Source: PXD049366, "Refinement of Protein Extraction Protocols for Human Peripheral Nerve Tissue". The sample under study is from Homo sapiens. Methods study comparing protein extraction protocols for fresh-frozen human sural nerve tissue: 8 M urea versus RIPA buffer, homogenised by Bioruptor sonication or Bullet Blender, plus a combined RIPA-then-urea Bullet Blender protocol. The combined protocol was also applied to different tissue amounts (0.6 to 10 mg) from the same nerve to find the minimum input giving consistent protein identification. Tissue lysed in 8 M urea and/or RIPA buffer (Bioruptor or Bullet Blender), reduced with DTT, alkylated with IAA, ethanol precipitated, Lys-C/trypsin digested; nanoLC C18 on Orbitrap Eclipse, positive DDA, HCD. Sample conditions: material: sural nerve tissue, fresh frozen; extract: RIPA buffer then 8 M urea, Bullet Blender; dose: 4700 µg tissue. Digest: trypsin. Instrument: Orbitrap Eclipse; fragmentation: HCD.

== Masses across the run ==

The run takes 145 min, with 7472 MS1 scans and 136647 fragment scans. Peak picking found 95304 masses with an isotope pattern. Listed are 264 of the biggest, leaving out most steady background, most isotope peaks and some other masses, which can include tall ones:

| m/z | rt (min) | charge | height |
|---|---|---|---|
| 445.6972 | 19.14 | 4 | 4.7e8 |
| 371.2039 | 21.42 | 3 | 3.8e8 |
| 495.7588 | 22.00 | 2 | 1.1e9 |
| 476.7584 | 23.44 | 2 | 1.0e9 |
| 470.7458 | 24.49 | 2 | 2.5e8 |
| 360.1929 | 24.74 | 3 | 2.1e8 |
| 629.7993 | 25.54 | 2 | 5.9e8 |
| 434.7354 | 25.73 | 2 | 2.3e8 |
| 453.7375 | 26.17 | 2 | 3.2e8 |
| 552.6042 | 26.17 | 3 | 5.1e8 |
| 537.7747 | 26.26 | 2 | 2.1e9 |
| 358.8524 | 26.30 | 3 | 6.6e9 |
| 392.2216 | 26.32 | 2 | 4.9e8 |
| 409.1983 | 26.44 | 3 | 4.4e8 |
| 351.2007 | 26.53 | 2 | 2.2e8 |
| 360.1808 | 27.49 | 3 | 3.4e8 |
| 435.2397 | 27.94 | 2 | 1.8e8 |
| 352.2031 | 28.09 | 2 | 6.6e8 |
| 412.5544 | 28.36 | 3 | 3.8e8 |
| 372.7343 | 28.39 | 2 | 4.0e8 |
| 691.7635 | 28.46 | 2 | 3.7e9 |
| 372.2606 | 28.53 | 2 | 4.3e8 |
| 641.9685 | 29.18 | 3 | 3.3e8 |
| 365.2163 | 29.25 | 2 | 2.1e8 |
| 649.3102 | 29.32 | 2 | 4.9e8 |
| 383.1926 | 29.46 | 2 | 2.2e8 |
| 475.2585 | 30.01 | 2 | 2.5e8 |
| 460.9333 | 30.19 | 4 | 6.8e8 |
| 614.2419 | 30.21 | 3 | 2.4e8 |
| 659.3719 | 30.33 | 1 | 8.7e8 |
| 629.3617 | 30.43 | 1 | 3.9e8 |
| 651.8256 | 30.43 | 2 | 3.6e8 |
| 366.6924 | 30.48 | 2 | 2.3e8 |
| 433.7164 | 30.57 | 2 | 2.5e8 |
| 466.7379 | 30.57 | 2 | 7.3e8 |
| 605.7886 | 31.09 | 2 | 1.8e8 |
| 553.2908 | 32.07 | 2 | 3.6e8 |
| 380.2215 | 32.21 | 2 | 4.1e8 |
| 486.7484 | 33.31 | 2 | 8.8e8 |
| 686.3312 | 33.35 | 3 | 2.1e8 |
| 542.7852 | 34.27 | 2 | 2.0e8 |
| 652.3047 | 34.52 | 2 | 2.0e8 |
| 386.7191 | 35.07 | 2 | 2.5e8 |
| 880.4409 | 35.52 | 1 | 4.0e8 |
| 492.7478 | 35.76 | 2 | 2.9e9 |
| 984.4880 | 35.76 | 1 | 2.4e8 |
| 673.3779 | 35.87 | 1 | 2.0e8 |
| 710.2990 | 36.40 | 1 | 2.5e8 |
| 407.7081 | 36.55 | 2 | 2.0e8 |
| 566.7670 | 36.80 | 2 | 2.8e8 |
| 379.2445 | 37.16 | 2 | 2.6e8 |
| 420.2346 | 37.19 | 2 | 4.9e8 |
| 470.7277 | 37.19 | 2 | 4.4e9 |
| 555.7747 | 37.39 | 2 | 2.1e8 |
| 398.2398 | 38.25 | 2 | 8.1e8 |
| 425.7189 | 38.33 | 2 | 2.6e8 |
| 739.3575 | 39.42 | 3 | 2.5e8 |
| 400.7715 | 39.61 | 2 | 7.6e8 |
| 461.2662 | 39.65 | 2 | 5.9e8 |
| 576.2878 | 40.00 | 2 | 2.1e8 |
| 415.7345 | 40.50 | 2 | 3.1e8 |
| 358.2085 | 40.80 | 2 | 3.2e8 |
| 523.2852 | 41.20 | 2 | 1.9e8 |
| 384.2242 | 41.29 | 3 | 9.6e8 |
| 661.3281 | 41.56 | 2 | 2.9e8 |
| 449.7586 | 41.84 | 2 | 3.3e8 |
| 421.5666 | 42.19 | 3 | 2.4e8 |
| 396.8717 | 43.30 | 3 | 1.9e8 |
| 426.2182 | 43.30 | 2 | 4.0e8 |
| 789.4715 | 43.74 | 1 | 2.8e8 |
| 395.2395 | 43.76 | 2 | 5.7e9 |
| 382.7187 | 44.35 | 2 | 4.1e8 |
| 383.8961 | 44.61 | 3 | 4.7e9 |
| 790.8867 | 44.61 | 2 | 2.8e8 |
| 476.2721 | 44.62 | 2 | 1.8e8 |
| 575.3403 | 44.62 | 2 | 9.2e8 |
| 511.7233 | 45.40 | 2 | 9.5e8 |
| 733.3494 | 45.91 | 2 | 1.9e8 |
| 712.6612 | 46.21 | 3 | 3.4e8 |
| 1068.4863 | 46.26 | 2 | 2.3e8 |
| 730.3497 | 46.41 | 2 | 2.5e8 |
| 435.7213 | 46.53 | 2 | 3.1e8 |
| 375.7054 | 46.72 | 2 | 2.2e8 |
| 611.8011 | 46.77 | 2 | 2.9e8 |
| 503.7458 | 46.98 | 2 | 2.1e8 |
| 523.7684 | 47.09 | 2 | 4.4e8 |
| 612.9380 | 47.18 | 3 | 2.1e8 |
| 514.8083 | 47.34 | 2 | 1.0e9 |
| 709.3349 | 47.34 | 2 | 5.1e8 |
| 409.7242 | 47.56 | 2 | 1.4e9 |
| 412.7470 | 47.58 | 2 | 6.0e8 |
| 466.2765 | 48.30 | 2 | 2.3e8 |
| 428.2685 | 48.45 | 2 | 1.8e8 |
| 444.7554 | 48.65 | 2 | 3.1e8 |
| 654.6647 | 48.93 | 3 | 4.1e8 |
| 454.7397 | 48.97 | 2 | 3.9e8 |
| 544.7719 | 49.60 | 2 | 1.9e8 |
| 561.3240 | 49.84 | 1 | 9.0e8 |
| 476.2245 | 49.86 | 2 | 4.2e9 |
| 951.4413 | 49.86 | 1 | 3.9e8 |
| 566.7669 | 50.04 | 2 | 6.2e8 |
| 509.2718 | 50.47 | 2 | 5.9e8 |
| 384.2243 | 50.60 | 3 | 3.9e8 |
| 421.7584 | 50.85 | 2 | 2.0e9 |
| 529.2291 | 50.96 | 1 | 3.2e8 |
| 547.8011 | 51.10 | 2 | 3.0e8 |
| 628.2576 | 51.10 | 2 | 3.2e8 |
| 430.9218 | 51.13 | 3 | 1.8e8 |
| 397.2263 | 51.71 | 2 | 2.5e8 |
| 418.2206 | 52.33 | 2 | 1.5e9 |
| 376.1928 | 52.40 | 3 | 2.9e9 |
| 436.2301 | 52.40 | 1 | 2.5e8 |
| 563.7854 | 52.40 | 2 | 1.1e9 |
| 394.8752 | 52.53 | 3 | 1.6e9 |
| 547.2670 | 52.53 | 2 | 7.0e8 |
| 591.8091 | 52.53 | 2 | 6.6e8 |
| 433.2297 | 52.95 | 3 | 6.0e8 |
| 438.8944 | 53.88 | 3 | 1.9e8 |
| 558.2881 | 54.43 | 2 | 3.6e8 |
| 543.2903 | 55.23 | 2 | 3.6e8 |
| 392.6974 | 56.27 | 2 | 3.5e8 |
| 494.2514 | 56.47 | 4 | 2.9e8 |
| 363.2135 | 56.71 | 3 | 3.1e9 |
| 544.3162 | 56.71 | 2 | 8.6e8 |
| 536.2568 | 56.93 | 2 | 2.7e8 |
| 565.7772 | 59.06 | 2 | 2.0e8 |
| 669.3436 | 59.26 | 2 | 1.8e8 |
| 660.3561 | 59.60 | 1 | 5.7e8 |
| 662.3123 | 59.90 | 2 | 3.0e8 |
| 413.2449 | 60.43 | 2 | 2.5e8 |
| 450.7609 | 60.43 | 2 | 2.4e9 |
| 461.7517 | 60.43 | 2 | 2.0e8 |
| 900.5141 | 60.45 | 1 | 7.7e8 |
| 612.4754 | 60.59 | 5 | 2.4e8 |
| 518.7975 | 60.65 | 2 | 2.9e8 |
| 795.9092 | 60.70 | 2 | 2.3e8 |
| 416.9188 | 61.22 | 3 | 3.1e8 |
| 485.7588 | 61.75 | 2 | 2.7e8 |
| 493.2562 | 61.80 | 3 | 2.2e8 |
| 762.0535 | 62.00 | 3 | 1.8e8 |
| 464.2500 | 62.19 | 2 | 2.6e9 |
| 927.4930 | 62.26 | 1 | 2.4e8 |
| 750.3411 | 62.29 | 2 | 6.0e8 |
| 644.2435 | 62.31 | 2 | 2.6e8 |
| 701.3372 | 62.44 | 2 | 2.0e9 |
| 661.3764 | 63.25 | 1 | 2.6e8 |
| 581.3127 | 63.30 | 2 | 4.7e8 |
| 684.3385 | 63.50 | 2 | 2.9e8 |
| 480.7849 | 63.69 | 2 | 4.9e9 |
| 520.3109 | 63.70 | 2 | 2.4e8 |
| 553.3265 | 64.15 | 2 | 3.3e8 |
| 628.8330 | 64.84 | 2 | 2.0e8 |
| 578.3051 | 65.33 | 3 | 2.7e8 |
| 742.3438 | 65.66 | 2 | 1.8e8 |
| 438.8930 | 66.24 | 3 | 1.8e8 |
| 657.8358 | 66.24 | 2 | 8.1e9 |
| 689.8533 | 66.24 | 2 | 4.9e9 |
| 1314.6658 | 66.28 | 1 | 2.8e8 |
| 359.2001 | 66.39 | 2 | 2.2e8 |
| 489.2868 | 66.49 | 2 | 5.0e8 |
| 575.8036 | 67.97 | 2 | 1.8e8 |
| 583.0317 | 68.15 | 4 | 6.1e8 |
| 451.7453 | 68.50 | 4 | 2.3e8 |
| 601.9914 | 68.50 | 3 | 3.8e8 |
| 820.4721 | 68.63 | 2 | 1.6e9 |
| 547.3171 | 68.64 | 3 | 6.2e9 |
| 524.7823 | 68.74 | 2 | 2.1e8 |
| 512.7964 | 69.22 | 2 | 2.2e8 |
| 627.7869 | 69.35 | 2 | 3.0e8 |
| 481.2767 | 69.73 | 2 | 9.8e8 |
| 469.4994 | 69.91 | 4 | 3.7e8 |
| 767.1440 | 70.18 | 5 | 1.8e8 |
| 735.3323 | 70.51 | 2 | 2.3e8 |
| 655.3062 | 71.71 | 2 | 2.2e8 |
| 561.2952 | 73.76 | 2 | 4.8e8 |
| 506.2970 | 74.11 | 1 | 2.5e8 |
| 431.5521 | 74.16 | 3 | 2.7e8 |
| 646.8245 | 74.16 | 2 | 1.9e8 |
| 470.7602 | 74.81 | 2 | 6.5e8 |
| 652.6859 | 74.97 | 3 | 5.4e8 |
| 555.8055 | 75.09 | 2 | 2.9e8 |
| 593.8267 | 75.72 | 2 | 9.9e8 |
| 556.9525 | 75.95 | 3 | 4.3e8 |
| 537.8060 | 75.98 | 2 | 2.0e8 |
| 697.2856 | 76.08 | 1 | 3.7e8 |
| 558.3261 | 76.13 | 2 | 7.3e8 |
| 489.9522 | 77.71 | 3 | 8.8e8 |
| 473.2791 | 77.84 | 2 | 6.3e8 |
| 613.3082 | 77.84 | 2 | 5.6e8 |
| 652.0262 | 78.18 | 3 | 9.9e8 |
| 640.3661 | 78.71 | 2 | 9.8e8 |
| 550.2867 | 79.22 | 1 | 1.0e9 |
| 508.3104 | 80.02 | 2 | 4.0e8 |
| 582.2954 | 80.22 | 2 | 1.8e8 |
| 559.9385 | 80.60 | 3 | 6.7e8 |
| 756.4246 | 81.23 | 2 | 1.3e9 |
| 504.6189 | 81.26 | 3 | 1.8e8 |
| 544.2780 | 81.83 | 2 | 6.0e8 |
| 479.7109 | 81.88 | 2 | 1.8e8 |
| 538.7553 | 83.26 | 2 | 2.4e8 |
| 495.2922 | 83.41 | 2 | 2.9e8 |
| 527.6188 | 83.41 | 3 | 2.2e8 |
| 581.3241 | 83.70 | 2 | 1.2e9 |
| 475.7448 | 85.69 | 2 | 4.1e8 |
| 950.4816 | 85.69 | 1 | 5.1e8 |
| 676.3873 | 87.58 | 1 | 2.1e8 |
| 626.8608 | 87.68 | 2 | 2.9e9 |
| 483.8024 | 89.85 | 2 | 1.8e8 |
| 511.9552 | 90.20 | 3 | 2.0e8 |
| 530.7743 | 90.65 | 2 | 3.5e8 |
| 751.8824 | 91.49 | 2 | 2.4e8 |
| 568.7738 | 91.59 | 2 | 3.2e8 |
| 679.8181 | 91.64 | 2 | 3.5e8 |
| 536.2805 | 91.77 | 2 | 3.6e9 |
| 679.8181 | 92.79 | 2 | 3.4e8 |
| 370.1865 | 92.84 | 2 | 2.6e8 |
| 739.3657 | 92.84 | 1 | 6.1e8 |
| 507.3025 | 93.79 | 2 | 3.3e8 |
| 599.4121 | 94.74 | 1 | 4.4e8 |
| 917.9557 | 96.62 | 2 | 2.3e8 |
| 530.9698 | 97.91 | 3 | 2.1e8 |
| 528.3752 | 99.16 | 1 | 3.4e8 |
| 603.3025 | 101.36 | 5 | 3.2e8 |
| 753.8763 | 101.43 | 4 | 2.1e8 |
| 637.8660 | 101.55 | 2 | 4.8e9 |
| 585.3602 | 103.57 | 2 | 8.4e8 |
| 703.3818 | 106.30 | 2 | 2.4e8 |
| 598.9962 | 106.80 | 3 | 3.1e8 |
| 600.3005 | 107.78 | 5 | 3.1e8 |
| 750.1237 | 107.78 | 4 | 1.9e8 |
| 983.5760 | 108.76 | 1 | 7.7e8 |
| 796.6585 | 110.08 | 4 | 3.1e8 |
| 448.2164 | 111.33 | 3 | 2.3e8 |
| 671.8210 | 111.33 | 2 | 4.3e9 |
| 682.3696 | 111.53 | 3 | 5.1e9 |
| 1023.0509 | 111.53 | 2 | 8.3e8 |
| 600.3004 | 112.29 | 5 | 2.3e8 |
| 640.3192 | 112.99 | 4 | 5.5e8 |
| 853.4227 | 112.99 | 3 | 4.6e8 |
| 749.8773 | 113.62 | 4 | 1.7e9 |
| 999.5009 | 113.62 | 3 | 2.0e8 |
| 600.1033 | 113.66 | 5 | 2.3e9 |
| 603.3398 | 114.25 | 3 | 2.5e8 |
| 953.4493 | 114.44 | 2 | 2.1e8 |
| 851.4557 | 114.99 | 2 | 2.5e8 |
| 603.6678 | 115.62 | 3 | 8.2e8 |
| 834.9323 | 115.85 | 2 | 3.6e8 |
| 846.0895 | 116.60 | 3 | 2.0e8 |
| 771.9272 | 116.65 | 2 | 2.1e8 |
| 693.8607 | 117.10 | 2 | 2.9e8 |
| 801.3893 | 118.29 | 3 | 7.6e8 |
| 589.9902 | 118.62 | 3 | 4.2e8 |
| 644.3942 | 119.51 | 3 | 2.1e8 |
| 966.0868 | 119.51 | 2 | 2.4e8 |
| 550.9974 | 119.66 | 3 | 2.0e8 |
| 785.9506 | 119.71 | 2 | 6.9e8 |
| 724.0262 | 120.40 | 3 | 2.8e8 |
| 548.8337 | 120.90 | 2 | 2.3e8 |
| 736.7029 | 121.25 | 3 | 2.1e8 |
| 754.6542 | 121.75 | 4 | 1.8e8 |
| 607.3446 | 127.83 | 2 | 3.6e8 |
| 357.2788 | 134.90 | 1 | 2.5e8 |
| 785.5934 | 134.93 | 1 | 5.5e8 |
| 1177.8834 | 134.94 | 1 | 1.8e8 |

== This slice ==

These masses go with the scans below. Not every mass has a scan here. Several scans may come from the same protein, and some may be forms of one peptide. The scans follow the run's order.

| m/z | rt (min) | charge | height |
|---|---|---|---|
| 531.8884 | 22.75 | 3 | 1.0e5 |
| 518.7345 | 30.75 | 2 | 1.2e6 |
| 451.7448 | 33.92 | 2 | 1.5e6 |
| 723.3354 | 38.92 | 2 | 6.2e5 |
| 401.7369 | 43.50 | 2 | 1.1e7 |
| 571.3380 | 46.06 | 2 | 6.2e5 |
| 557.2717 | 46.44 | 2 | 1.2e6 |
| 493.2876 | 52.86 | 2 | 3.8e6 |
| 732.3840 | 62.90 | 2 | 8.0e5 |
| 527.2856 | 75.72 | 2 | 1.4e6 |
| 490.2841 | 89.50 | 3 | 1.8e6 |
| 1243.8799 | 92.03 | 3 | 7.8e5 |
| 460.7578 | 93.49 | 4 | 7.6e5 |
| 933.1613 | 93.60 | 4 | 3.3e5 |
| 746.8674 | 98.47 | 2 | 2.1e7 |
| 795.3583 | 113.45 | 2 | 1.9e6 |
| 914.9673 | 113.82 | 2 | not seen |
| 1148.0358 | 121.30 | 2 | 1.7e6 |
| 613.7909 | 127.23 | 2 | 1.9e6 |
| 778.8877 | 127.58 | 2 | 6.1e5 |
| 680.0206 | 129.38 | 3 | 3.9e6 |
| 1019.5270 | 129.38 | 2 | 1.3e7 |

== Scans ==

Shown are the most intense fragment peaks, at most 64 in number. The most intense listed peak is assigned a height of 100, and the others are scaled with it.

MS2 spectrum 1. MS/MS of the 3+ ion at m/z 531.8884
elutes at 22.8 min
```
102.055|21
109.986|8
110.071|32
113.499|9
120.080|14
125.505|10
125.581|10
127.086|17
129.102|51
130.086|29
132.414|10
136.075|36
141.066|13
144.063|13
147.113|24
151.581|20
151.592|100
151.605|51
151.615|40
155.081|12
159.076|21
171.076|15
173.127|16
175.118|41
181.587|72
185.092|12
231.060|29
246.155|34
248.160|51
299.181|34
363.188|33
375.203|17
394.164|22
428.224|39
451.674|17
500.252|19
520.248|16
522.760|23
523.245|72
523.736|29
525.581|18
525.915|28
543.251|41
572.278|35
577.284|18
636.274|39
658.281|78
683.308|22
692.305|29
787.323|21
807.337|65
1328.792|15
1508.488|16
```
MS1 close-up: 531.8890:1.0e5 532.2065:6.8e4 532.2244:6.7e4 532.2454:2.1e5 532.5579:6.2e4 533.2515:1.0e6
Interpretation: RAAEDDEDDDVDTK
Estimated confidence: 99%
Could also be: none in contention
Fragment annotation: 147.113 -> y1, 248.160 -> y2, 363.188 -> y3, 577.284 -> y5, 692.305 -> y6, 807.337 -> y7, 299.181 -> b3, 428.224 -> b4, 543.251 -> b5, 658.281 -> b6, 787.323 -> b7, 394.164 -> b7(2+), 451.674 -> b8(2+), 129.102 -> y1-18, 130.086 -> y1-17, 102.055 -> immonium E

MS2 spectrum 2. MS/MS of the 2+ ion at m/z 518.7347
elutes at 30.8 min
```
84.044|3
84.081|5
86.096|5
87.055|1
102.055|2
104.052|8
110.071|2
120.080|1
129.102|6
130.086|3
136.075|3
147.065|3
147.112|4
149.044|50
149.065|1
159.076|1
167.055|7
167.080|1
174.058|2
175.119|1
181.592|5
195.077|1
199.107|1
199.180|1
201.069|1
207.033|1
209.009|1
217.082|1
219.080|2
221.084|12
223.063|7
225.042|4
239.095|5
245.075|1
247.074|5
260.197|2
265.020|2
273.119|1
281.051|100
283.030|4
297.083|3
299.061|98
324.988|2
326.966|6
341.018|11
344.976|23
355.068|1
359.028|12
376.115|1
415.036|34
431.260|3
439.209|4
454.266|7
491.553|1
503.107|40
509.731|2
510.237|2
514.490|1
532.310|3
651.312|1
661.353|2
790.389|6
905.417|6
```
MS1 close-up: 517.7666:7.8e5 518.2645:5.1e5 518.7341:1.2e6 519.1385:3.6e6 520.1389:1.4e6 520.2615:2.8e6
Interpretation: MDEETGNLK
Estimated confidence: 90%
Could also be: none in contention
Fragment annotation: 147.112 -> y1, 260.197 -> y2, 431.260 -> y4, 532.310 -> y5, 661.353 -> y6, 790.389 -> y7, 905.417 -> y8, 247.074 -> b2, 376.115 -> b3, 129.102 -> y1-18, 130.086 -> y1-17, 219.080 -> a2, 509.731 -> precursor-18(2+), 84.044 -> immonium E-18, 84.081 -> immonium K-17, 86.096 -> immonium L/I, 87.055 -> immonium N, 102.055 -> immonium E, 104.052 -> immonium M

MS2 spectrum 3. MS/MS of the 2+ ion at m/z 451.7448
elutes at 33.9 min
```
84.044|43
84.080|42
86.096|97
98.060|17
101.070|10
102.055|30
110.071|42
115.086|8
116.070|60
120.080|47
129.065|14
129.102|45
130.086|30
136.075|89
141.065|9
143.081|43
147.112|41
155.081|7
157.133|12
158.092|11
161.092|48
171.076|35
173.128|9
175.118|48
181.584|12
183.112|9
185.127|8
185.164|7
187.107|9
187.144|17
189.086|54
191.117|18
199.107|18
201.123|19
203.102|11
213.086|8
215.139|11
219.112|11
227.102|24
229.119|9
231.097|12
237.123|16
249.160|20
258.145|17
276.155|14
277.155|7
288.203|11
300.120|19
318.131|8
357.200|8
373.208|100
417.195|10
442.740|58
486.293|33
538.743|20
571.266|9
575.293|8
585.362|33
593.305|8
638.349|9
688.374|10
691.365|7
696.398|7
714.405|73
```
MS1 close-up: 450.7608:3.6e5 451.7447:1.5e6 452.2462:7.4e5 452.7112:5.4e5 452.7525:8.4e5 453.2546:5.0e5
Interpretation: STEVLPEK
Estimated confidence: 99%
Could also be: none in contention
Fragment annotation: 147.112 -> y1, 276.155 -> y2, 373.208 -> y3, 486.293 -> y4, 585.362 -> y5, 714.405 -> y6, 189.086 -> b2, 318.131 -> b3, 417.195 -> b4, 129.102 -> y1-18, 130.086 -> y1-17, 258.145 -> y2-18, 696.398 -> y6-18, 171.076 -> b2-18, 300.120 -> b3-18, 161.092 -> a2, 442.740 -> precursor-18(2+), 199.107 -> internal PE-28, 201.123 -> internal EV-28, 203.102 -> internal TE-28, 213.086 -> internal TE-18, 227.102 -> internal PE, 229.119 -> internal EV, 231.097 -> internal TE, 84.044 -> immonium E-18, 84.080 -> immonium K-17, 86.096 -> immonium L/I, 102.055 -> immonium E

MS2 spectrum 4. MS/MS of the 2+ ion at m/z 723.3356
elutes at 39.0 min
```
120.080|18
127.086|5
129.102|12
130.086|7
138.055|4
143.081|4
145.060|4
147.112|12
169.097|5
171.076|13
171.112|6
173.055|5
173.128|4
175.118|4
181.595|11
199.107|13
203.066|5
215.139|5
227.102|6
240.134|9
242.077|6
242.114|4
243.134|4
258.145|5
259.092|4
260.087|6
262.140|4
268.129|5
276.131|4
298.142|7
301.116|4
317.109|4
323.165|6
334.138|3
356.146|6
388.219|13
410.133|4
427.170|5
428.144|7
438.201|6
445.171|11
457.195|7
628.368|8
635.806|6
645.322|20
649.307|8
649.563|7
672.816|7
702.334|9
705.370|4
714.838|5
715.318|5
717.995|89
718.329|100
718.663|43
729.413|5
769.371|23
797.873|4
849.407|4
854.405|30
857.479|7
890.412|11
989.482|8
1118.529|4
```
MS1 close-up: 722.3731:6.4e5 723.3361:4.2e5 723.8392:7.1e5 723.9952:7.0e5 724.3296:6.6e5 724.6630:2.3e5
Interpretation: TPEEVSTPAEEEK
Estimated confidence: 90%
Could also be: none in contention
Fragment annotation: 147.112 -> y1, 702.334 -> y6, 890.412 -> y8, 989.482 -> y9, 1118.529 -> y10, 672.816 -> y12(2+), 199.107 -> b2, 457.195 -> b4, 129.102 -> y1-18, 130.086 -> y1-17, 258.145 -> y2-18, 171.112 -> a2

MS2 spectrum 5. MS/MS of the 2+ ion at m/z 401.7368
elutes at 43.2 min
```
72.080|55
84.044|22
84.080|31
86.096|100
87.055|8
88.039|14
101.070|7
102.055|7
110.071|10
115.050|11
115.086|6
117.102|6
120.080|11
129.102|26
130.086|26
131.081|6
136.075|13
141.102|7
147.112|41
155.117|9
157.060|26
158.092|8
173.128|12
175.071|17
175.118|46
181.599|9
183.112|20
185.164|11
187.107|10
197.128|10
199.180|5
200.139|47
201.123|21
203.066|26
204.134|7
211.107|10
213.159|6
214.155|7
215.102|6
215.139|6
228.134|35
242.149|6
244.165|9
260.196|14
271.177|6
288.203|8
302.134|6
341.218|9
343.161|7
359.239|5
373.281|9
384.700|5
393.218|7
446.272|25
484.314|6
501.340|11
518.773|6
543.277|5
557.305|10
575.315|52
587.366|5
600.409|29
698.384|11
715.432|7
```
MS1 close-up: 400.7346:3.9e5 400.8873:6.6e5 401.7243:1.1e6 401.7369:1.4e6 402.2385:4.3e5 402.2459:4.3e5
Interpretation: SDVQLIK
Estimated confidence: 99%
Could also be: none in contention
Fragment annotation: 147.112 -> y1, 260.196 -> y2, 373.281 -> y3, 501.340 -> y4, 600.409 -> y5, 715.432 -> y6, 203.066 -> b2, 302.134 -> b3, 543.277 -> b5, 129.102 -> y1-18, 130.086 -> y1-17, 484.314 -> y4-17, 175.071 -> a2, 341.218 -> internal VQL, 343.161 -> internal DVQ, 72.080 -> immonium V, 84.044 -> immonium Q-17, 84.080 -> immonium K-17, 86.096 -> immonium L/I, 88.039 -> immonium D, 101.070 -> immonium Q

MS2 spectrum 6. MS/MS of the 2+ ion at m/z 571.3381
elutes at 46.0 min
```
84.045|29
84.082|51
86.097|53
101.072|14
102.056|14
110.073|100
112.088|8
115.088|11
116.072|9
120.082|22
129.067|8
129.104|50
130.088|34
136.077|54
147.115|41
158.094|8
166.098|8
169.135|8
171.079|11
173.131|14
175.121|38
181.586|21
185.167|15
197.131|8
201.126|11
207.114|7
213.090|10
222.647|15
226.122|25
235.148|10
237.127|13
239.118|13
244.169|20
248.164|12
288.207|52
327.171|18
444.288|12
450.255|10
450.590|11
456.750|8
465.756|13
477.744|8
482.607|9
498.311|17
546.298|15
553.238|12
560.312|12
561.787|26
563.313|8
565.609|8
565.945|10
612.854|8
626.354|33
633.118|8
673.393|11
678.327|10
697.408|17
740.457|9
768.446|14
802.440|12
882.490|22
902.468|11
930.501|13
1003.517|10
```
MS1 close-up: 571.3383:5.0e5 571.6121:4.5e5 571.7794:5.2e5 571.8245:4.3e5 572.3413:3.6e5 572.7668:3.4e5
Interpretation: RILDAAGANLK
Estimated confidence: 99%
Could also be: none in contention
Fragment annotation: 147.115 -> y1, 498.311 -> b4, 697.408 -> b7, 768.446 -> b8, 882.490 -> b9, 129.104 -> y1-18, 130.088 -> y1-17, 84.082 -> immonium K-17, 86.097 -> immonium L/I, 112.088 -> immonium R-17

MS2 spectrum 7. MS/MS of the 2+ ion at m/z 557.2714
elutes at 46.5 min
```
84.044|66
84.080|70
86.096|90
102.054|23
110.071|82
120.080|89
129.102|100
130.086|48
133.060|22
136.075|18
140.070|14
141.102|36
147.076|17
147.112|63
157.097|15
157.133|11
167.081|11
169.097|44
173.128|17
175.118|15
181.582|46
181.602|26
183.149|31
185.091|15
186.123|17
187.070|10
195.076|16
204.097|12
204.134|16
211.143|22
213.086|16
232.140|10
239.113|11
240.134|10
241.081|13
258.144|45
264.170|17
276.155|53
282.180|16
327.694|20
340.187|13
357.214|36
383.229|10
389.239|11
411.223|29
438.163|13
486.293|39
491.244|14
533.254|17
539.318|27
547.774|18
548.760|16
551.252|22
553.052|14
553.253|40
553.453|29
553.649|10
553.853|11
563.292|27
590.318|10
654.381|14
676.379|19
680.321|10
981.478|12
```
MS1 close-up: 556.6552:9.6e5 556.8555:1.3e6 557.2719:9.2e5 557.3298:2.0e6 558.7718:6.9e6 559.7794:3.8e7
Interpretation: HTGPGILSM(+15.99)AN
Estimated confidence: 45%
Could also be: none in contention
Fragment annotation: 133.060 -> y1, 204.097 -> y2, 438.163 -> y4, 551.252 -> y5, 239.113 -> b2, 563.292 -> b6, 676.379 -> b7, 981.478 -> b10, 491.244 -> b10(2+), 187.070 -> y2-17, 548.760 -> precursor-17(2+), 86.096 -> immonium L/I, 110.071 -> immonium H

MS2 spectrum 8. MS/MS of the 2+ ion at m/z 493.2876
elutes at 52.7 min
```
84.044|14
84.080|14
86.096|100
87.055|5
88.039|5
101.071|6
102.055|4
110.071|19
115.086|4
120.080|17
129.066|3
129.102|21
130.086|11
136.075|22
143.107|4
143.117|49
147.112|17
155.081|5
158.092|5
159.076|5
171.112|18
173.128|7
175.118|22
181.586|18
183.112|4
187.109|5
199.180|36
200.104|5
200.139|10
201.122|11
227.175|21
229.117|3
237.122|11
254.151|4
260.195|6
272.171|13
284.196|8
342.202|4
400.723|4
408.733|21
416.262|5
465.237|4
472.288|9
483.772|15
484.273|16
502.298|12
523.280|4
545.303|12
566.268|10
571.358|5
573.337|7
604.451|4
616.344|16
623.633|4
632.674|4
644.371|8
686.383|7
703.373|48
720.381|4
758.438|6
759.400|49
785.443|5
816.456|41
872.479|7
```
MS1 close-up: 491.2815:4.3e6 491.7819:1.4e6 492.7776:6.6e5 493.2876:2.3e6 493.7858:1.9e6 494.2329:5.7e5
Interpretation: ILDAAGANLK
Estimated confidence: 99%
Could also be: none in contention
Fragment annotation: 147.112 -> y1, 260.195 -> y2, 502.298 -> y5, 573.337 -> y6, 644.371 -> y7, 759.400 -> y8, 872.479 -> y9, 227.175 -> b2, 342.202 -> b3, 484.273 -> b5, 129.102 -> y1-18, 130.086 -> y1-17, 523.280 -> b6-18, 199.180 -> a2, 200.104 -> internal AAG, 84.080 -> immonium K-17, 86.096 -> immonium L/I, 87.055 -> immonium N, 88.039 -> immonium D
Likely also present: AVLSAEQLR, charge 2, m/z 493.79; its peaks: 171.112 -> b2, 175.118 -> y1, 284.196 -> b3, 416.262 -> y3, 545.303 -> y4, 616.344 -> y5, 703.373 -> y6, 816.456 -> y7

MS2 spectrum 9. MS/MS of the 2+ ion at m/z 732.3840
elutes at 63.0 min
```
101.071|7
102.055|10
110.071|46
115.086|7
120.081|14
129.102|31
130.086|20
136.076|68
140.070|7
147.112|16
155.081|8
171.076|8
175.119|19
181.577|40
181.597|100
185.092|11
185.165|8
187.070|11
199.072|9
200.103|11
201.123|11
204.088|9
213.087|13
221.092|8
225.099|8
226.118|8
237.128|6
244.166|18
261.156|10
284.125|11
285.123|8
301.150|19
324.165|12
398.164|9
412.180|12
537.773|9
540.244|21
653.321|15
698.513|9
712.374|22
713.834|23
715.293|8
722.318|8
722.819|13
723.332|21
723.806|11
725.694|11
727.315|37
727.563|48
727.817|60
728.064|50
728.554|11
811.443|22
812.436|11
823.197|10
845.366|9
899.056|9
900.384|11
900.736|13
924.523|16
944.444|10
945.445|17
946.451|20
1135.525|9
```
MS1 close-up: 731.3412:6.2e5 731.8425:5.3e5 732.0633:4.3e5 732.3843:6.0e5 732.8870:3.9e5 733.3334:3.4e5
Interpretation: (-17.03)-QTAQQIVSHVQNK
Estimated confidence: 99%
Could also be: none in contention
Fragment annotation: 147.112 -> y1, 261.156 -> y2, 712.374 -> y6, 811.443 -> y7, 924.523 -> y8, 213.087 -> b2, 284.125 -> b3, 412.180 -> b4, 540.244 -> b5, 653.321 -> b6, 129.102 -> y1-18, 130.086 -> y1-17, 185.092 -> a2, 301.150 -> internal TAQ, 324.165 -> internal VSH, 101.071 -> immonium Q, 110.071 -> immonium H

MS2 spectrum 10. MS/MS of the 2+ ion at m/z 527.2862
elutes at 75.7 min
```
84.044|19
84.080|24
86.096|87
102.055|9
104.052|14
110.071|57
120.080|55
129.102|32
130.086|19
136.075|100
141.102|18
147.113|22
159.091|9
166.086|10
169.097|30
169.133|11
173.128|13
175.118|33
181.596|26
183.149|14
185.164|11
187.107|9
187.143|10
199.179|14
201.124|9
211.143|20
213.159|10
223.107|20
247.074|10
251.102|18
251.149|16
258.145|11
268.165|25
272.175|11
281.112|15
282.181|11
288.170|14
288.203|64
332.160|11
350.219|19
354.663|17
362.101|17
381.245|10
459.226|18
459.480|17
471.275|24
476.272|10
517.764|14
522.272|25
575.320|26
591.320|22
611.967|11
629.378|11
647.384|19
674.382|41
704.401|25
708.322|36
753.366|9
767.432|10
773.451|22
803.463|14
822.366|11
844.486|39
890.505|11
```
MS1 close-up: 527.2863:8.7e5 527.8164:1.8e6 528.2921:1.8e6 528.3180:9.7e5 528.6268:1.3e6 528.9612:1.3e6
Interpretation: YSVLIMAEK
Estimated confidence: 90%
Could also be: none in contention
Fragment annotation: 147.113 -> y1, 591.320 -> y5, 704.401 -> y6, 803.463 -> y7, 890.505 -> y8, 251.102 -> b2, 129.102 -> y1-18, 130.086 -> y1-17, 258.145 -> y2-18, 332.160 -> b3-18, 223.107 -> a2, 84.044 -> immonium E-18, 84.080 -> immonium K-17, 86.096 -> immonium L/I, 102.055 -> immonium E, 104.052 -> immonium M, 136.075 -> immonium Y

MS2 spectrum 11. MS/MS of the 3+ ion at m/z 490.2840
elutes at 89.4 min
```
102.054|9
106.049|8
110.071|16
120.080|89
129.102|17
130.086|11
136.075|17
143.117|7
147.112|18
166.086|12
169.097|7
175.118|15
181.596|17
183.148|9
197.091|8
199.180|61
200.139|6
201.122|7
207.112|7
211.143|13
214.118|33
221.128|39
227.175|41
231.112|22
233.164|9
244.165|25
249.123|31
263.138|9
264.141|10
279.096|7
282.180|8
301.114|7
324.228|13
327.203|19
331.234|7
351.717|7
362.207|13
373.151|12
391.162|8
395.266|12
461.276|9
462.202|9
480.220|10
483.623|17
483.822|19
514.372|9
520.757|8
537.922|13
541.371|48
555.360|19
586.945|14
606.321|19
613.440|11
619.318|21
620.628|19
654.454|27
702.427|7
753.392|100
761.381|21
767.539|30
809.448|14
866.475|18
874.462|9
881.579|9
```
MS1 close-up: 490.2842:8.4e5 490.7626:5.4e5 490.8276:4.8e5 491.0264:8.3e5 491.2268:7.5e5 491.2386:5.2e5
Interpretation: LIPALSLDTSSPVR
Estimated confidence: 90%
Could also be: none in contention
Fragment annotation: 175.118 -> y1, 761.381 -> y7, 874.462 -> y8, 227.175 -> b2, 324.228 -> b3, 395.266 -> b4, 221.128 -> y4-17(2+), 199.180 -> a2

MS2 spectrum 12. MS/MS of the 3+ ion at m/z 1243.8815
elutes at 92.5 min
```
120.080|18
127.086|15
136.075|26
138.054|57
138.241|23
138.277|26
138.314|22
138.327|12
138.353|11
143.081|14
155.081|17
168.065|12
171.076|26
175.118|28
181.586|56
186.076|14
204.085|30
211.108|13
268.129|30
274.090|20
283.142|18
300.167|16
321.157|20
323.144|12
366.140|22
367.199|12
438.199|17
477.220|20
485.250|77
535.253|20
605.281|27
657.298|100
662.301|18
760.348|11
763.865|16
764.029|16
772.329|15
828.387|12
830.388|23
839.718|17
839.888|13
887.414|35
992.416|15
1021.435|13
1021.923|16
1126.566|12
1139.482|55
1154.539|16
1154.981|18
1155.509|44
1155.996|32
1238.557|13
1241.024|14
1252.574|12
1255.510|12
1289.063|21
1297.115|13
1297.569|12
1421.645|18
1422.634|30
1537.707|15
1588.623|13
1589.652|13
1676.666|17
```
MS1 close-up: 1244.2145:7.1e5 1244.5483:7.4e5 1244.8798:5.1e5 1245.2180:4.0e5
Interpretation: GPQGHQGPAGP(+15.99)PGP(+15.99)PGP(+15.99)PGPP(+15.99)GVSGGGYDFGYDGDFYR
Estimated confidence: 10%
Could also be: GPQGHQGPAGPP(+15.99)GP(+15.99)PGP(+15.99)PGP(+15.99)PGVSGGGYDFGYDGDFYR - 10%; GPQGHQGPAGP(+15.99)PGPP(+15.99)GP(+15.99)PGP(+15.99)PGVSGGGYDFGYDGDFYR - 10%; GPQGHQGPAGP(+15.99)PGP(+15.99)PGPP(+15.99)GP(+15.99)PGVSGGGYDFGYDGDFYR - 10%
The doubt is over which residue is modified.
Fragment annotation for the leading candidate: 175.118 -> y1, 485.250 -> y3, 657.298 -> y5, 772.329 -> y6, 992.416 -> y8, 1139.482 -> y9, 1588.623 -> y14, 1021.435 -> y19(2+), 1154.981 -> y22(2+), 155.081 -> b2, 283.142 -> b3, 477.220 -> b5, 605.281 -> b6, 662.301 -> b7, 830.388 -> b9, 887.414 -> b10, 1154.539 -> b13, 1421.645 -> b16, 1238.557 -> b28(2+), 321.157 -> y2-17, 323.144 -> b7-17(2+), 127.086 -> a2, 143.081 -> internal GP(+15.99)-28, 171.076 -> internal GP(+15.99), 211.108 -> internal P(+15.99)P, 268.129 -> internal GP(+15.99)P, 367.199 -> internal PP(+15.99)GV, 535.253 -> internal P(+15.99)PGP(+15.99)PG, 120.080 -> immonium F, 136.075 -> immonium Y

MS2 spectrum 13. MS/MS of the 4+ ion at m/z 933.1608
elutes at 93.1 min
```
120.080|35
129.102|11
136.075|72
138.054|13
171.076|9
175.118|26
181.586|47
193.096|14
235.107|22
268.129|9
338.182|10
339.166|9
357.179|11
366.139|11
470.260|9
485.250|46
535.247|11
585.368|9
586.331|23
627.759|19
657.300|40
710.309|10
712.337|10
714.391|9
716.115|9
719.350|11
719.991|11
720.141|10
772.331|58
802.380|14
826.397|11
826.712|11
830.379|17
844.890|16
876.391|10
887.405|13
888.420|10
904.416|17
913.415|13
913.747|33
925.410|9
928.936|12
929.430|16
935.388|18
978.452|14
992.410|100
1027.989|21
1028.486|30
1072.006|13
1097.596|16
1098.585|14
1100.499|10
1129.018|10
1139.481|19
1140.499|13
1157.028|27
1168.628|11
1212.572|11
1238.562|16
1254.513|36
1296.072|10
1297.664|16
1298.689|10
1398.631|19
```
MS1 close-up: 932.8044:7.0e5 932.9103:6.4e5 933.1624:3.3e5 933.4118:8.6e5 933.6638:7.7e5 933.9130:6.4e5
Interpretation: GPQGHQGPAGPP(+15.99)GP(+15.99)P(+15.99)GPPGP(+15.99)PGVSGGGYDFGYDGDFYR
Estimated confidence: 5%
Could also be: GPQGHQGPAGPP(+15.99)GP(+15.99)PGPP(+15.99)GP(+15.99)PGVSGGGYDFGYDGDFYR - 5%; GPQGHQGPAGP(+15.99)P(+15.99)GPP(+15.99)GPPGP(+15.99)PGVSGGGYDFGYDGDFYR - 5%; GPQGHQGPAGP(+15.99)P(+15.99)GPPGPP(+15.99)GP(+15.99)PGVSGGGYDFGYDGDFYR - 5%
The doubt is over which residue is modified.
Fragment annotation for the leading candidate: 175.118 -> y1, 338.182 -> y2, 485.250 -> y3, 657.300 -> y5, 772.331 -> y6, 935.388 -> y7, 992.410 -> y8, 1139.481 -> y9, 1254.513 -> y10, 627.759 -> y10(2+), 830.379 -> b9, 887.405 -> b10, 844.890 -> b19(2+), 978.452 -> b22(2+), 1027.989 -> b23(2+), 1157.028 -> b27(2+), 1238.562 -> b28(2+), 1296.072 -> b29(2+), 171.076 -> internal P(+15.99)G, 268.129 -> internal GPP(+15.99), 339.166 -> internal AGPP(+15.99), 535.247 -> internal P(+15.99)P(+15.99)GPPG, 120.080 -> immonium F, 136.075 -> immonium Y, 1028.486 -> b23(2+) 13C

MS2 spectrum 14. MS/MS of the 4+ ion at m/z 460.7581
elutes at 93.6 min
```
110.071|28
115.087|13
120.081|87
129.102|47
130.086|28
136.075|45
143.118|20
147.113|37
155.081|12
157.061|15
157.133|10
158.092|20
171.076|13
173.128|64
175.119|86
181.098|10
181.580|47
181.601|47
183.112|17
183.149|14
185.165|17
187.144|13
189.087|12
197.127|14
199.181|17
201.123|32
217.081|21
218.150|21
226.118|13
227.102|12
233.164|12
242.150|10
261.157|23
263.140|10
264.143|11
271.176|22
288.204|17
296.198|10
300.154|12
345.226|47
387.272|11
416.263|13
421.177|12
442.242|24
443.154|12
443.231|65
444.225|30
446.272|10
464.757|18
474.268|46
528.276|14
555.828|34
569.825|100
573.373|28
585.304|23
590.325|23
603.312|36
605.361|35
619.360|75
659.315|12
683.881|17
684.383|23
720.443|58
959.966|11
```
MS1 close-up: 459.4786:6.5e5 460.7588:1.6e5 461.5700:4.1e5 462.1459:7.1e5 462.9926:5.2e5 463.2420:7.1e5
Interpretation: RLEEMLRPLVEEGLR
Estimated confidence: 99%
Could also be: none in contention
Fragment annotation: 175.119 -> y1, 288.204 -> y2, 345.226 -> y3, 474.268 -> y4, 603.312 -> y5, 528.276 -> b4, 659.315 -> b5, 464.757 -> b7(2+), 569.825 -> b9(2+), 619.360 -> b10(2+), 683.881 -> b11(2+), 158.092 -> y1-17, 271.176 -> y2-17, 585.304 -> y5-18, 300.154 -> internal EGL, 684.383 -> b11(2+) 13C

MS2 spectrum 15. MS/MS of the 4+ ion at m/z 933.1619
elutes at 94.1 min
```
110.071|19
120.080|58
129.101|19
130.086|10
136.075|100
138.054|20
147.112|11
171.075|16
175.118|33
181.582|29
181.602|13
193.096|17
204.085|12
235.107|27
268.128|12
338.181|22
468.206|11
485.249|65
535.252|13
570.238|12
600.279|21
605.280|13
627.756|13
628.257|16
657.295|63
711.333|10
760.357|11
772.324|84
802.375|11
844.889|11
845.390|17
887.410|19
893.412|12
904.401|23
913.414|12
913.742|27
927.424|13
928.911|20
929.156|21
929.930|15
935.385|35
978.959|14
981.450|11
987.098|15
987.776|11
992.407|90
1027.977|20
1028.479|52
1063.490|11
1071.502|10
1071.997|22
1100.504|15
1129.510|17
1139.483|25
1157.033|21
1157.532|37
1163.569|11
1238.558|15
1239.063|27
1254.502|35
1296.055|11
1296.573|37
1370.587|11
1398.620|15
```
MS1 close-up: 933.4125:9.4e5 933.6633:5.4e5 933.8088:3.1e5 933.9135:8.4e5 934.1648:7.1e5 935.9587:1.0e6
Interpretation: GPQGHQGPAGPP(+15.99)GPP(+15.99)GP(+15.99)PGPP(+15.99)GVSGGGYDFGYDGDFYR
Estimated confidence: 15%
Could also be: GPQGHQGPAGP(+15.99)P(+15.99)GPPGPP(+15.99)GPP(+15.99)GVSGGGYDFGYDGDFYR - 15%
The doubt is over which residue is modified.
Fragment annotation for the leading candidate: 175.118 -> y1, 338.181 -> y2, 485.249 -> y3, 600.279 -> y4, 657.295 -> y5, 772.324 -> y6, 935.385 -> y7, 992.407 -> y8, 1139.483 -> y9, 570.238 -> y9(2+), 1254.502 -> y10, 627.756 -> y10(2+), 605.280 -> b6, 887.410 -> b10, 711.333 -> b16(2+), 844.889 -> b19(2+), 893.412 -> b20(2+), 1027.977 -> b23(2+), 1071.502 -> b24(2+), 1157.033 -> b27(2+), 1238.558 -> b28(2+), 928.911 -> precursor-17(4+), 171.075 -> internal P(+15.99)G, 268.128 -> internal GPP(+15.99), 535.252 -> internal PP(+15.99)GPP(+15.99)G, 110.071 -> immonium H, 120.080 -> immonium F, 136.075 -> immonium Y, 628.257 -> y10(2+) 13C, 845.390 -> b19(2+) 13C, 929.156 -> precursor-17(4+) 13C, 1071.997 -> b24(2+) 13C, 1157.532 -> b27(2+) 13C, 1239.063 -> b28(2+) 13C

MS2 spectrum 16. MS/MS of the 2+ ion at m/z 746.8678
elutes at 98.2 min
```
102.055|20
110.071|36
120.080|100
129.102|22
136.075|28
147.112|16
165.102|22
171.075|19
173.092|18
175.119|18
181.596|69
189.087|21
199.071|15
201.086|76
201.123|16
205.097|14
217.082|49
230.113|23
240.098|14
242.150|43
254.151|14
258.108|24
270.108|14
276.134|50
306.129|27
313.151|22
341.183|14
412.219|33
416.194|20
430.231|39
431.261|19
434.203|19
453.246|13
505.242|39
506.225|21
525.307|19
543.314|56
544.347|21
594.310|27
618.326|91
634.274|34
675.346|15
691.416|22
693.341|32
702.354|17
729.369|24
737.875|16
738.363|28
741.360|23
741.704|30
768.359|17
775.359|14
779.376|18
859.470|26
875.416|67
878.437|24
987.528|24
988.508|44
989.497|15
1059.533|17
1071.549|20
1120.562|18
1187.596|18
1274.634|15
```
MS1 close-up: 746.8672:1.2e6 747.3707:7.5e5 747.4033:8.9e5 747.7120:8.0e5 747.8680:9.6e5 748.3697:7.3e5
Interpretation: FQSAAIGALQEASEA
Estimated confidence: 99%
Could also be: none in contention
Fragment annotation: 306.129 -> y3, 634.274 -> y6, 875.416 -> y9, 988.508 -> y10, 1059.533 -> y11, 276.134 -> b2, 434.203 -> b4, 505.242 -> b5, 618.326 -> b6, 675.346 -> b7, 859.470 -> b9, 987.528 -> b10, 1187.596 -> b12, 1274.634 -> b13, 201.086 -> y2-18, 416.194 -> b4-18, 729.369 -> b8-17, 737.875 -> precursor-18(2+), 738.363 -> precursor-17(2+), 189.087 -> internal SE-28, 199.071 -> internal SE-18, 217.082 -> internal SE, 230.113 -> internal SAA, 240.098 -> internal QE-18, 242.150 -> internal LQ, 258.108 -> internal QE, 102.055 -> immonium E, 120.080 -> immonium F

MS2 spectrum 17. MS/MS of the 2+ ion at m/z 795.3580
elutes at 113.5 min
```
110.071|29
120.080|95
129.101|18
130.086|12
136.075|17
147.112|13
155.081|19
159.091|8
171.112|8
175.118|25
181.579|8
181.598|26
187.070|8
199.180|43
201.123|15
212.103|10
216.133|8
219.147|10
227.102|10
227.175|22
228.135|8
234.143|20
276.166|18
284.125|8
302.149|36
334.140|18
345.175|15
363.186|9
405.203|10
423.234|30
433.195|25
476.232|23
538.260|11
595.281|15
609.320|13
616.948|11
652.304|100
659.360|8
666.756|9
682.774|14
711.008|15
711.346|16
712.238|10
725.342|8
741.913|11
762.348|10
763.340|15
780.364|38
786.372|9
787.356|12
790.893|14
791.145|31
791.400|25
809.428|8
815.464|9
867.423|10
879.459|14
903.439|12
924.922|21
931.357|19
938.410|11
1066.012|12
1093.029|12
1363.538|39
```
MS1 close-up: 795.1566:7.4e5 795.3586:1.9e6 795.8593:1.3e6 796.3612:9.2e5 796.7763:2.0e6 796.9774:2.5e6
Interpretation: IIPGFMC(+47.98)QGGDFTR
Estimated confidence: 90%
Could also be: none in contention
Fragment annotation: 175.118 -> y1, 276.166 -> y2, 423.234 -> y3, 538.260 -> y4, 595.281 -> y5, 652.304 -> y6, 780.364 -> y7, 931.357 -> y8, 1363.538 -> y12, 227.175 -> b2, 659.360 -> b6, 938.410 -> b8, 762.348 -> y7-18, 763.340 -> y7-17, 199.180 -> a2, 155.081 -> internal PG, 302.149 -> internal PGF, 712.238 -> internal PGFMC(+47.98)Q, 120.080 -> immonium F

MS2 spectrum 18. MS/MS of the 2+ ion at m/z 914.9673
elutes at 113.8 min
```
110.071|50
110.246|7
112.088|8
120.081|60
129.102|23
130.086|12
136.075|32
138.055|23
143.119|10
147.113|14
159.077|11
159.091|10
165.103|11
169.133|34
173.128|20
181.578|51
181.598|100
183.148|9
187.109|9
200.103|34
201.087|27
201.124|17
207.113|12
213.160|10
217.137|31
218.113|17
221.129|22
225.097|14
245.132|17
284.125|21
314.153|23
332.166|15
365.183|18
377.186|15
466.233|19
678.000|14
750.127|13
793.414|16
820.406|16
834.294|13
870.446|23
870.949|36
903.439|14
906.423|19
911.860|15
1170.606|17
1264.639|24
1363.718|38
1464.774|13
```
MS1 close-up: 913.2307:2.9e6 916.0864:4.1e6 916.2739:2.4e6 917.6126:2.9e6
Interpretation: IMSLVDPNHSGLVTFQA
Estimated confidence: 99%
Could also be: none in contention
Fragment annotation: 218.113 -> y2, 365.183 -> y3, 466.233 -> y4, 1170.606 -> y11, 245.132 -> b2, 332.166 -> b3, 870.446 -> b8, 1264.639 -> b12, 1363.718 -> b13, 1464.774 -> b14, 200.103 -> y2-18, 201.087 -> y2-17, 314.153 -> b3-18, 217.137 -> a2, 377.186 -> internal TFQ, 110.071 -> immonium H, 120.081 -> immonium F

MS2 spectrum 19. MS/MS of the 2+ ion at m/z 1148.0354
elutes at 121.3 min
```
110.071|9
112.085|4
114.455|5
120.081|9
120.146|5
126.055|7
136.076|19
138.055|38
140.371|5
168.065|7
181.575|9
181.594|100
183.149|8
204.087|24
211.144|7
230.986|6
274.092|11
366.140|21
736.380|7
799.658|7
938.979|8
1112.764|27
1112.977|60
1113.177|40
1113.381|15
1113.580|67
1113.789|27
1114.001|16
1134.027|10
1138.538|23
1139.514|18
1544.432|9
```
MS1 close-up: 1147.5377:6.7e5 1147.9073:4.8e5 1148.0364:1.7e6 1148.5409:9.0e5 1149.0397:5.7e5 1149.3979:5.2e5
Interpretation: unidentified

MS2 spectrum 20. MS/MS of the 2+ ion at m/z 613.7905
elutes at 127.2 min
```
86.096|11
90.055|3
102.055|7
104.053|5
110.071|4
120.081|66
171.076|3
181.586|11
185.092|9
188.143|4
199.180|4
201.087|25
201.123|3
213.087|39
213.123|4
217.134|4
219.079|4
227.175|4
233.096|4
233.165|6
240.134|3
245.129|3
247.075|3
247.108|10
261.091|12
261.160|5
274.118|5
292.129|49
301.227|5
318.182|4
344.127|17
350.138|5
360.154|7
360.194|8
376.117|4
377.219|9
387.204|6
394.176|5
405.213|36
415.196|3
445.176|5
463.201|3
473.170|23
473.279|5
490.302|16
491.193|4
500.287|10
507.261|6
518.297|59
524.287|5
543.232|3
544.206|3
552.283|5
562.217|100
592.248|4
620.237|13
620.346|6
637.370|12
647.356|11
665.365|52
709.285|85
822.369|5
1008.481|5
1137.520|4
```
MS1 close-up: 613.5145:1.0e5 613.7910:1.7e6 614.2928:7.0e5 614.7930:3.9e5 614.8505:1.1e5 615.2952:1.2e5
Interpretation: SGFLLFPDMEA
Estimated confidence: 99%
Could also be: none in contention
Fragment annotation: 90.055 -> y1, 350.138 -> y3, 562.217 -> y5, 709.285 -> y6, 822.369 -> y7, 292.129 -> b3, 405.213 -> b4, 518.297 -> b5, 665.365 -> b6, 1008.481 -> b9, 1137.520 -> b10, 201.087 -> y2-18, 544.206 -> y5-18, 274.118 -> b3-18, 387.204 -> b4-18, 500.287 -> b5-18, 647.356 -> b6-18, 377.219 -> a4, 490.302 -> a5, 637.370 -> a6, 185.092 -> internal PD-28, 199.180 -> internal LL-28, 213.087 -> internal PD, 217.134 -> internal FP-28, 219.079 -> internal DM-28, 227.175 -> internal LL, 233.096 -> internal ME-28, 233.165 -> internal FL-28, 245.129 -> internal FP, 247.075 -> internal DM, 261.091 -> internal ME, 261.160 -> internal FL, 318.182 -> internal GFL, 344.127 -> internal PDM, 360.154 -> internal FPD, 376.117 -> internal DME, 473.170 -> internal PDME, 491.193 -> internal FPDM, 86.096 -> immonium L/I, 102.055 -> immonium E, 104.053 -> immonium M, 120.081 -> immonium F

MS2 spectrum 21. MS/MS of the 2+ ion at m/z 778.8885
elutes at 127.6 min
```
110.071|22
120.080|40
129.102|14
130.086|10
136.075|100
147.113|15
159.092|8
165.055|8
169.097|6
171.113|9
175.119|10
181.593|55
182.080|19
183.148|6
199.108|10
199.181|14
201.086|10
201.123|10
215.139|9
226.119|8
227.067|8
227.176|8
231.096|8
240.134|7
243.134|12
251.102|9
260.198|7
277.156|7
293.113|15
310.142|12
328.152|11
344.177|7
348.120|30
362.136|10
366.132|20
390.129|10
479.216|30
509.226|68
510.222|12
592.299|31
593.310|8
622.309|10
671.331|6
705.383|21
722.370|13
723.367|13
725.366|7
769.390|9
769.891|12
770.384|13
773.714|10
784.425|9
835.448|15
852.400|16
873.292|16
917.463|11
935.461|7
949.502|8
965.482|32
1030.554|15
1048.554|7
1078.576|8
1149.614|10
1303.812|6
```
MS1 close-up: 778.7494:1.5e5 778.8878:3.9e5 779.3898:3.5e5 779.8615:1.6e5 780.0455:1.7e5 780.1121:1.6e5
Interpretation: DSYLILETLPTEY
Estimated confidence: 99%
Could also be: none in contention
Fragment annotation: 182.080 -> y1, 509.226 -> y4, 622.309 -> y5, 723.367 -> y6, 852.400 -> y7, 965.482 -> y8, 1078.576 -> y9, 366.132 -> b3, 479.216 -> b4, 592.299 -> b5, 705.383 -> b6, 935.461 -> b8, 1048.554 -> b9, 293.113 -> y2-18, 348.120 -> b3-18, 917.463 -> b8-18, 1030.554 -> b9-18, 769.891 -> precursor-18(2+), 770.384 -> precursor-17(2+), 171.113 -> internal PT-28, 199.108 -> internal PT, 199.181 -> internal LI-28, 215.139 -> internal TL, 227.176 -> internal LI, 243.134 -> internal LE, 251.102 -> internal SY, 277.156 -> internal YL, 310.142 -> internal PTE-18, 328.152 -> internal PTE, 136.075 -> immonium Y

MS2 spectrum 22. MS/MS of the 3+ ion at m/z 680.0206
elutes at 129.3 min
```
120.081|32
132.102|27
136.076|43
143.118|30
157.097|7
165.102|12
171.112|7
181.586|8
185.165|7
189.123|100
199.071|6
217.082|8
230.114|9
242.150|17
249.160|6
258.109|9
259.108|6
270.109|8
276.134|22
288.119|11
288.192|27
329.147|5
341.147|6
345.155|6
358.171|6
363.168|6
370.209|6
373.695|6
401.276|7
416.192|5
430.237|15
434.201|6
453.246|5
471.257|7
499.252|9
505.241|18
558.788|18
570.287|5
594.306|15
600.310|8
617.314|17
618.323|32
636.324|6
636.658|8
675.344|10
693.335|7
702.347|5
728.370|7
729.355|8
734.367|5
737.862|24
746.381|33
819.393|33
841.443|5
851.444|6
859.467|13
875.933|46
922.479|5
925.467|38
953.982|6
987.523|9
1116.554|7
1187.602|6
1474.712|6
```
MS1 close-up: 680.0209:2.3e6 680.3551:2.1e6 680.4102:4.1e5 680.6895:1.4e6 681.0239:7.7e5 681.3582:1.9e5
Compared with scan 16, the neutral mass is about 545.32 Da heavier. Shared peaks include that scan's b2, b4, b5, b6, b7, b9, b10 and b12. Moved by the same mass: scan 16's y3 to 851.444 (y8 here).
Interpretation: FQSAAIGALQEASEAYLVGL
Estimated confidence: 99%
Could also be: none in contention
Fragment annotation: 132.102 -> y1, 189.123 -> y2, 288.192 -> y3, 401.276 -> y4, 851.444 -> y8, 922.479 -> y9, 276.134 -> b2, 363.168 -> b3, 434.201 -> b4, 505.241 -> b5, 618.323 -> b6, 675.344 -> b7, 746.381 -> b8, 859.467 -> b9, 987.523 -> b10, 1116.554 -> b11, 1187.602 -> b12, 1474.712 -> b15, 171.112 -> y2-18, 259.108 -> b2-17, 345.155 -> b3-18, 416.192 -> b4-18, 600.310 -> b6-18, 728.370 -> b8-18, 729.355 -> b8-17, 841.443 -> b9-18, 157.097 -> internal VG, 199.071 -> internal SE-18, 217.082 -> internal SE, 230.114 -> internal SAA, 242.150 -> internal LQ, 258.109 -> internal QE, 270.109 -> internal EAS-18, 288.119 -> internal EAS, 329.147 -> internal QEA, 358.171 -> internal QSAA, 370.209 -> internal GALQ, 120.081 -> immonium F, 136.076 -> immonium Y

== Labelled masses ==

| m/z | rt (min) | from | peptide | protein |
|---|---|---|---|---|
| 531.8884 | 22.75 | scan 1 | RAAEDDEDDDVDTK | PTMA |
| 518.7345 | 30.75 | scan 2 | MDEETGNLK | COL1A2 |
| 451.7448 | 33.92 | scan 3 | STEVLPEK | UTRN |
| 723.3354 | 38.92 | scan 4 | TPEEVSTPAEEEK | ANK2 |
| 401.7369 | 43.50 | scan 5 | SDVQLIK | RPLP0 (or a close relative) |
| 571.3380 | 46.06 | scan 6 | RILDAAGANLK | GRHPR |
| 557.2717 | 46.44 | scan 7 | HTGPGILSM(+15.99)AN (only a guess) | PPIA (or a close relative), if the peptide is right |
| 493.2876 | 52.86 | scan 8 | ILDAAGANLK | GRHPR |
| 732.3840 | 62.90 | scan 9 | (-17.03)-QTAQQIVSHVQNK | FAM120A |
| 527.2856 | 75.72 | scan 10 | YSVLIMAEK | PTGFRN |
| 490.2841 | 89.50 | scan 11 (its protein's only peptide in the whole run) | LIPALSLDTSSPVR | KIF26B (rests on one peptide) |
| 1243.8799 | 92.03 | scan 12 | GPQGHQGPAGP(+15.99)PGP(+15.99)PGP(+15.99)PGPP(+15.99)GVSGGGYDFGYDGDFYR (only a guess) | COL1A2, if the peptide is right |
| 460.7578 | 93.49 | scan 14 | RLEEMLRPLVEEGLR | ALAD |
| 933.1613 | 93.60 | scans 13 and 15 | GPQGHQGPAGPP(+15.99)GPP(+15.99)GP(+15.99)PGPP(+15.99)GVSGGGYDFGYDGDFYR (only a guess) | COL1A2, if the peptide is right |
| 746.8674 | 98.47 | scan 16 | FQSAAIGALQEASEA | H3-3A (or a close relative) |
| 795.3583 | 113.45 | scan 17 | IIPGFMC(+47.98)QGGDFTR | PPIA (or a close relative) |
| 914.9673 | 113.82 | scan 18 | IMSLVDPNHSGLVTFQA | ACTN4 |
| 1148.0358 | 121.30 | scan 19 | not assigned | - |
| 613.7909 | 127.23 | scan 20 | SGFLLFPDMEA | C1QB |
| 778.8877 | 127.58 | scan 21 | DSYLILETLPTEY | PSMC3 |
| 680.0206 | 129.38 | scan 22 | FQSAAIGALQEASEAYLVGL | H3-3A |
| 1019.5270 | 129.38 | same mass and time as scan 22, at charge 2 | FQSAAIGALQEASEAYLVGL | H3-3A |

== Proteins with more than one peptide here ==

- Scans 6 and 8: 2 peptides of Glyoxylate reductase/hydroxypyruvate reductase (GRHPR, Q9UBQ7). These scans cover residues 66-76 of its 328 residues.
- Scans 16 and 22: 2 peptides of Histone H3.3 (H3-3A, P84243). These scans cover residues 85-104 of its 136 residues. 1 of the peptides could also come from a close relative.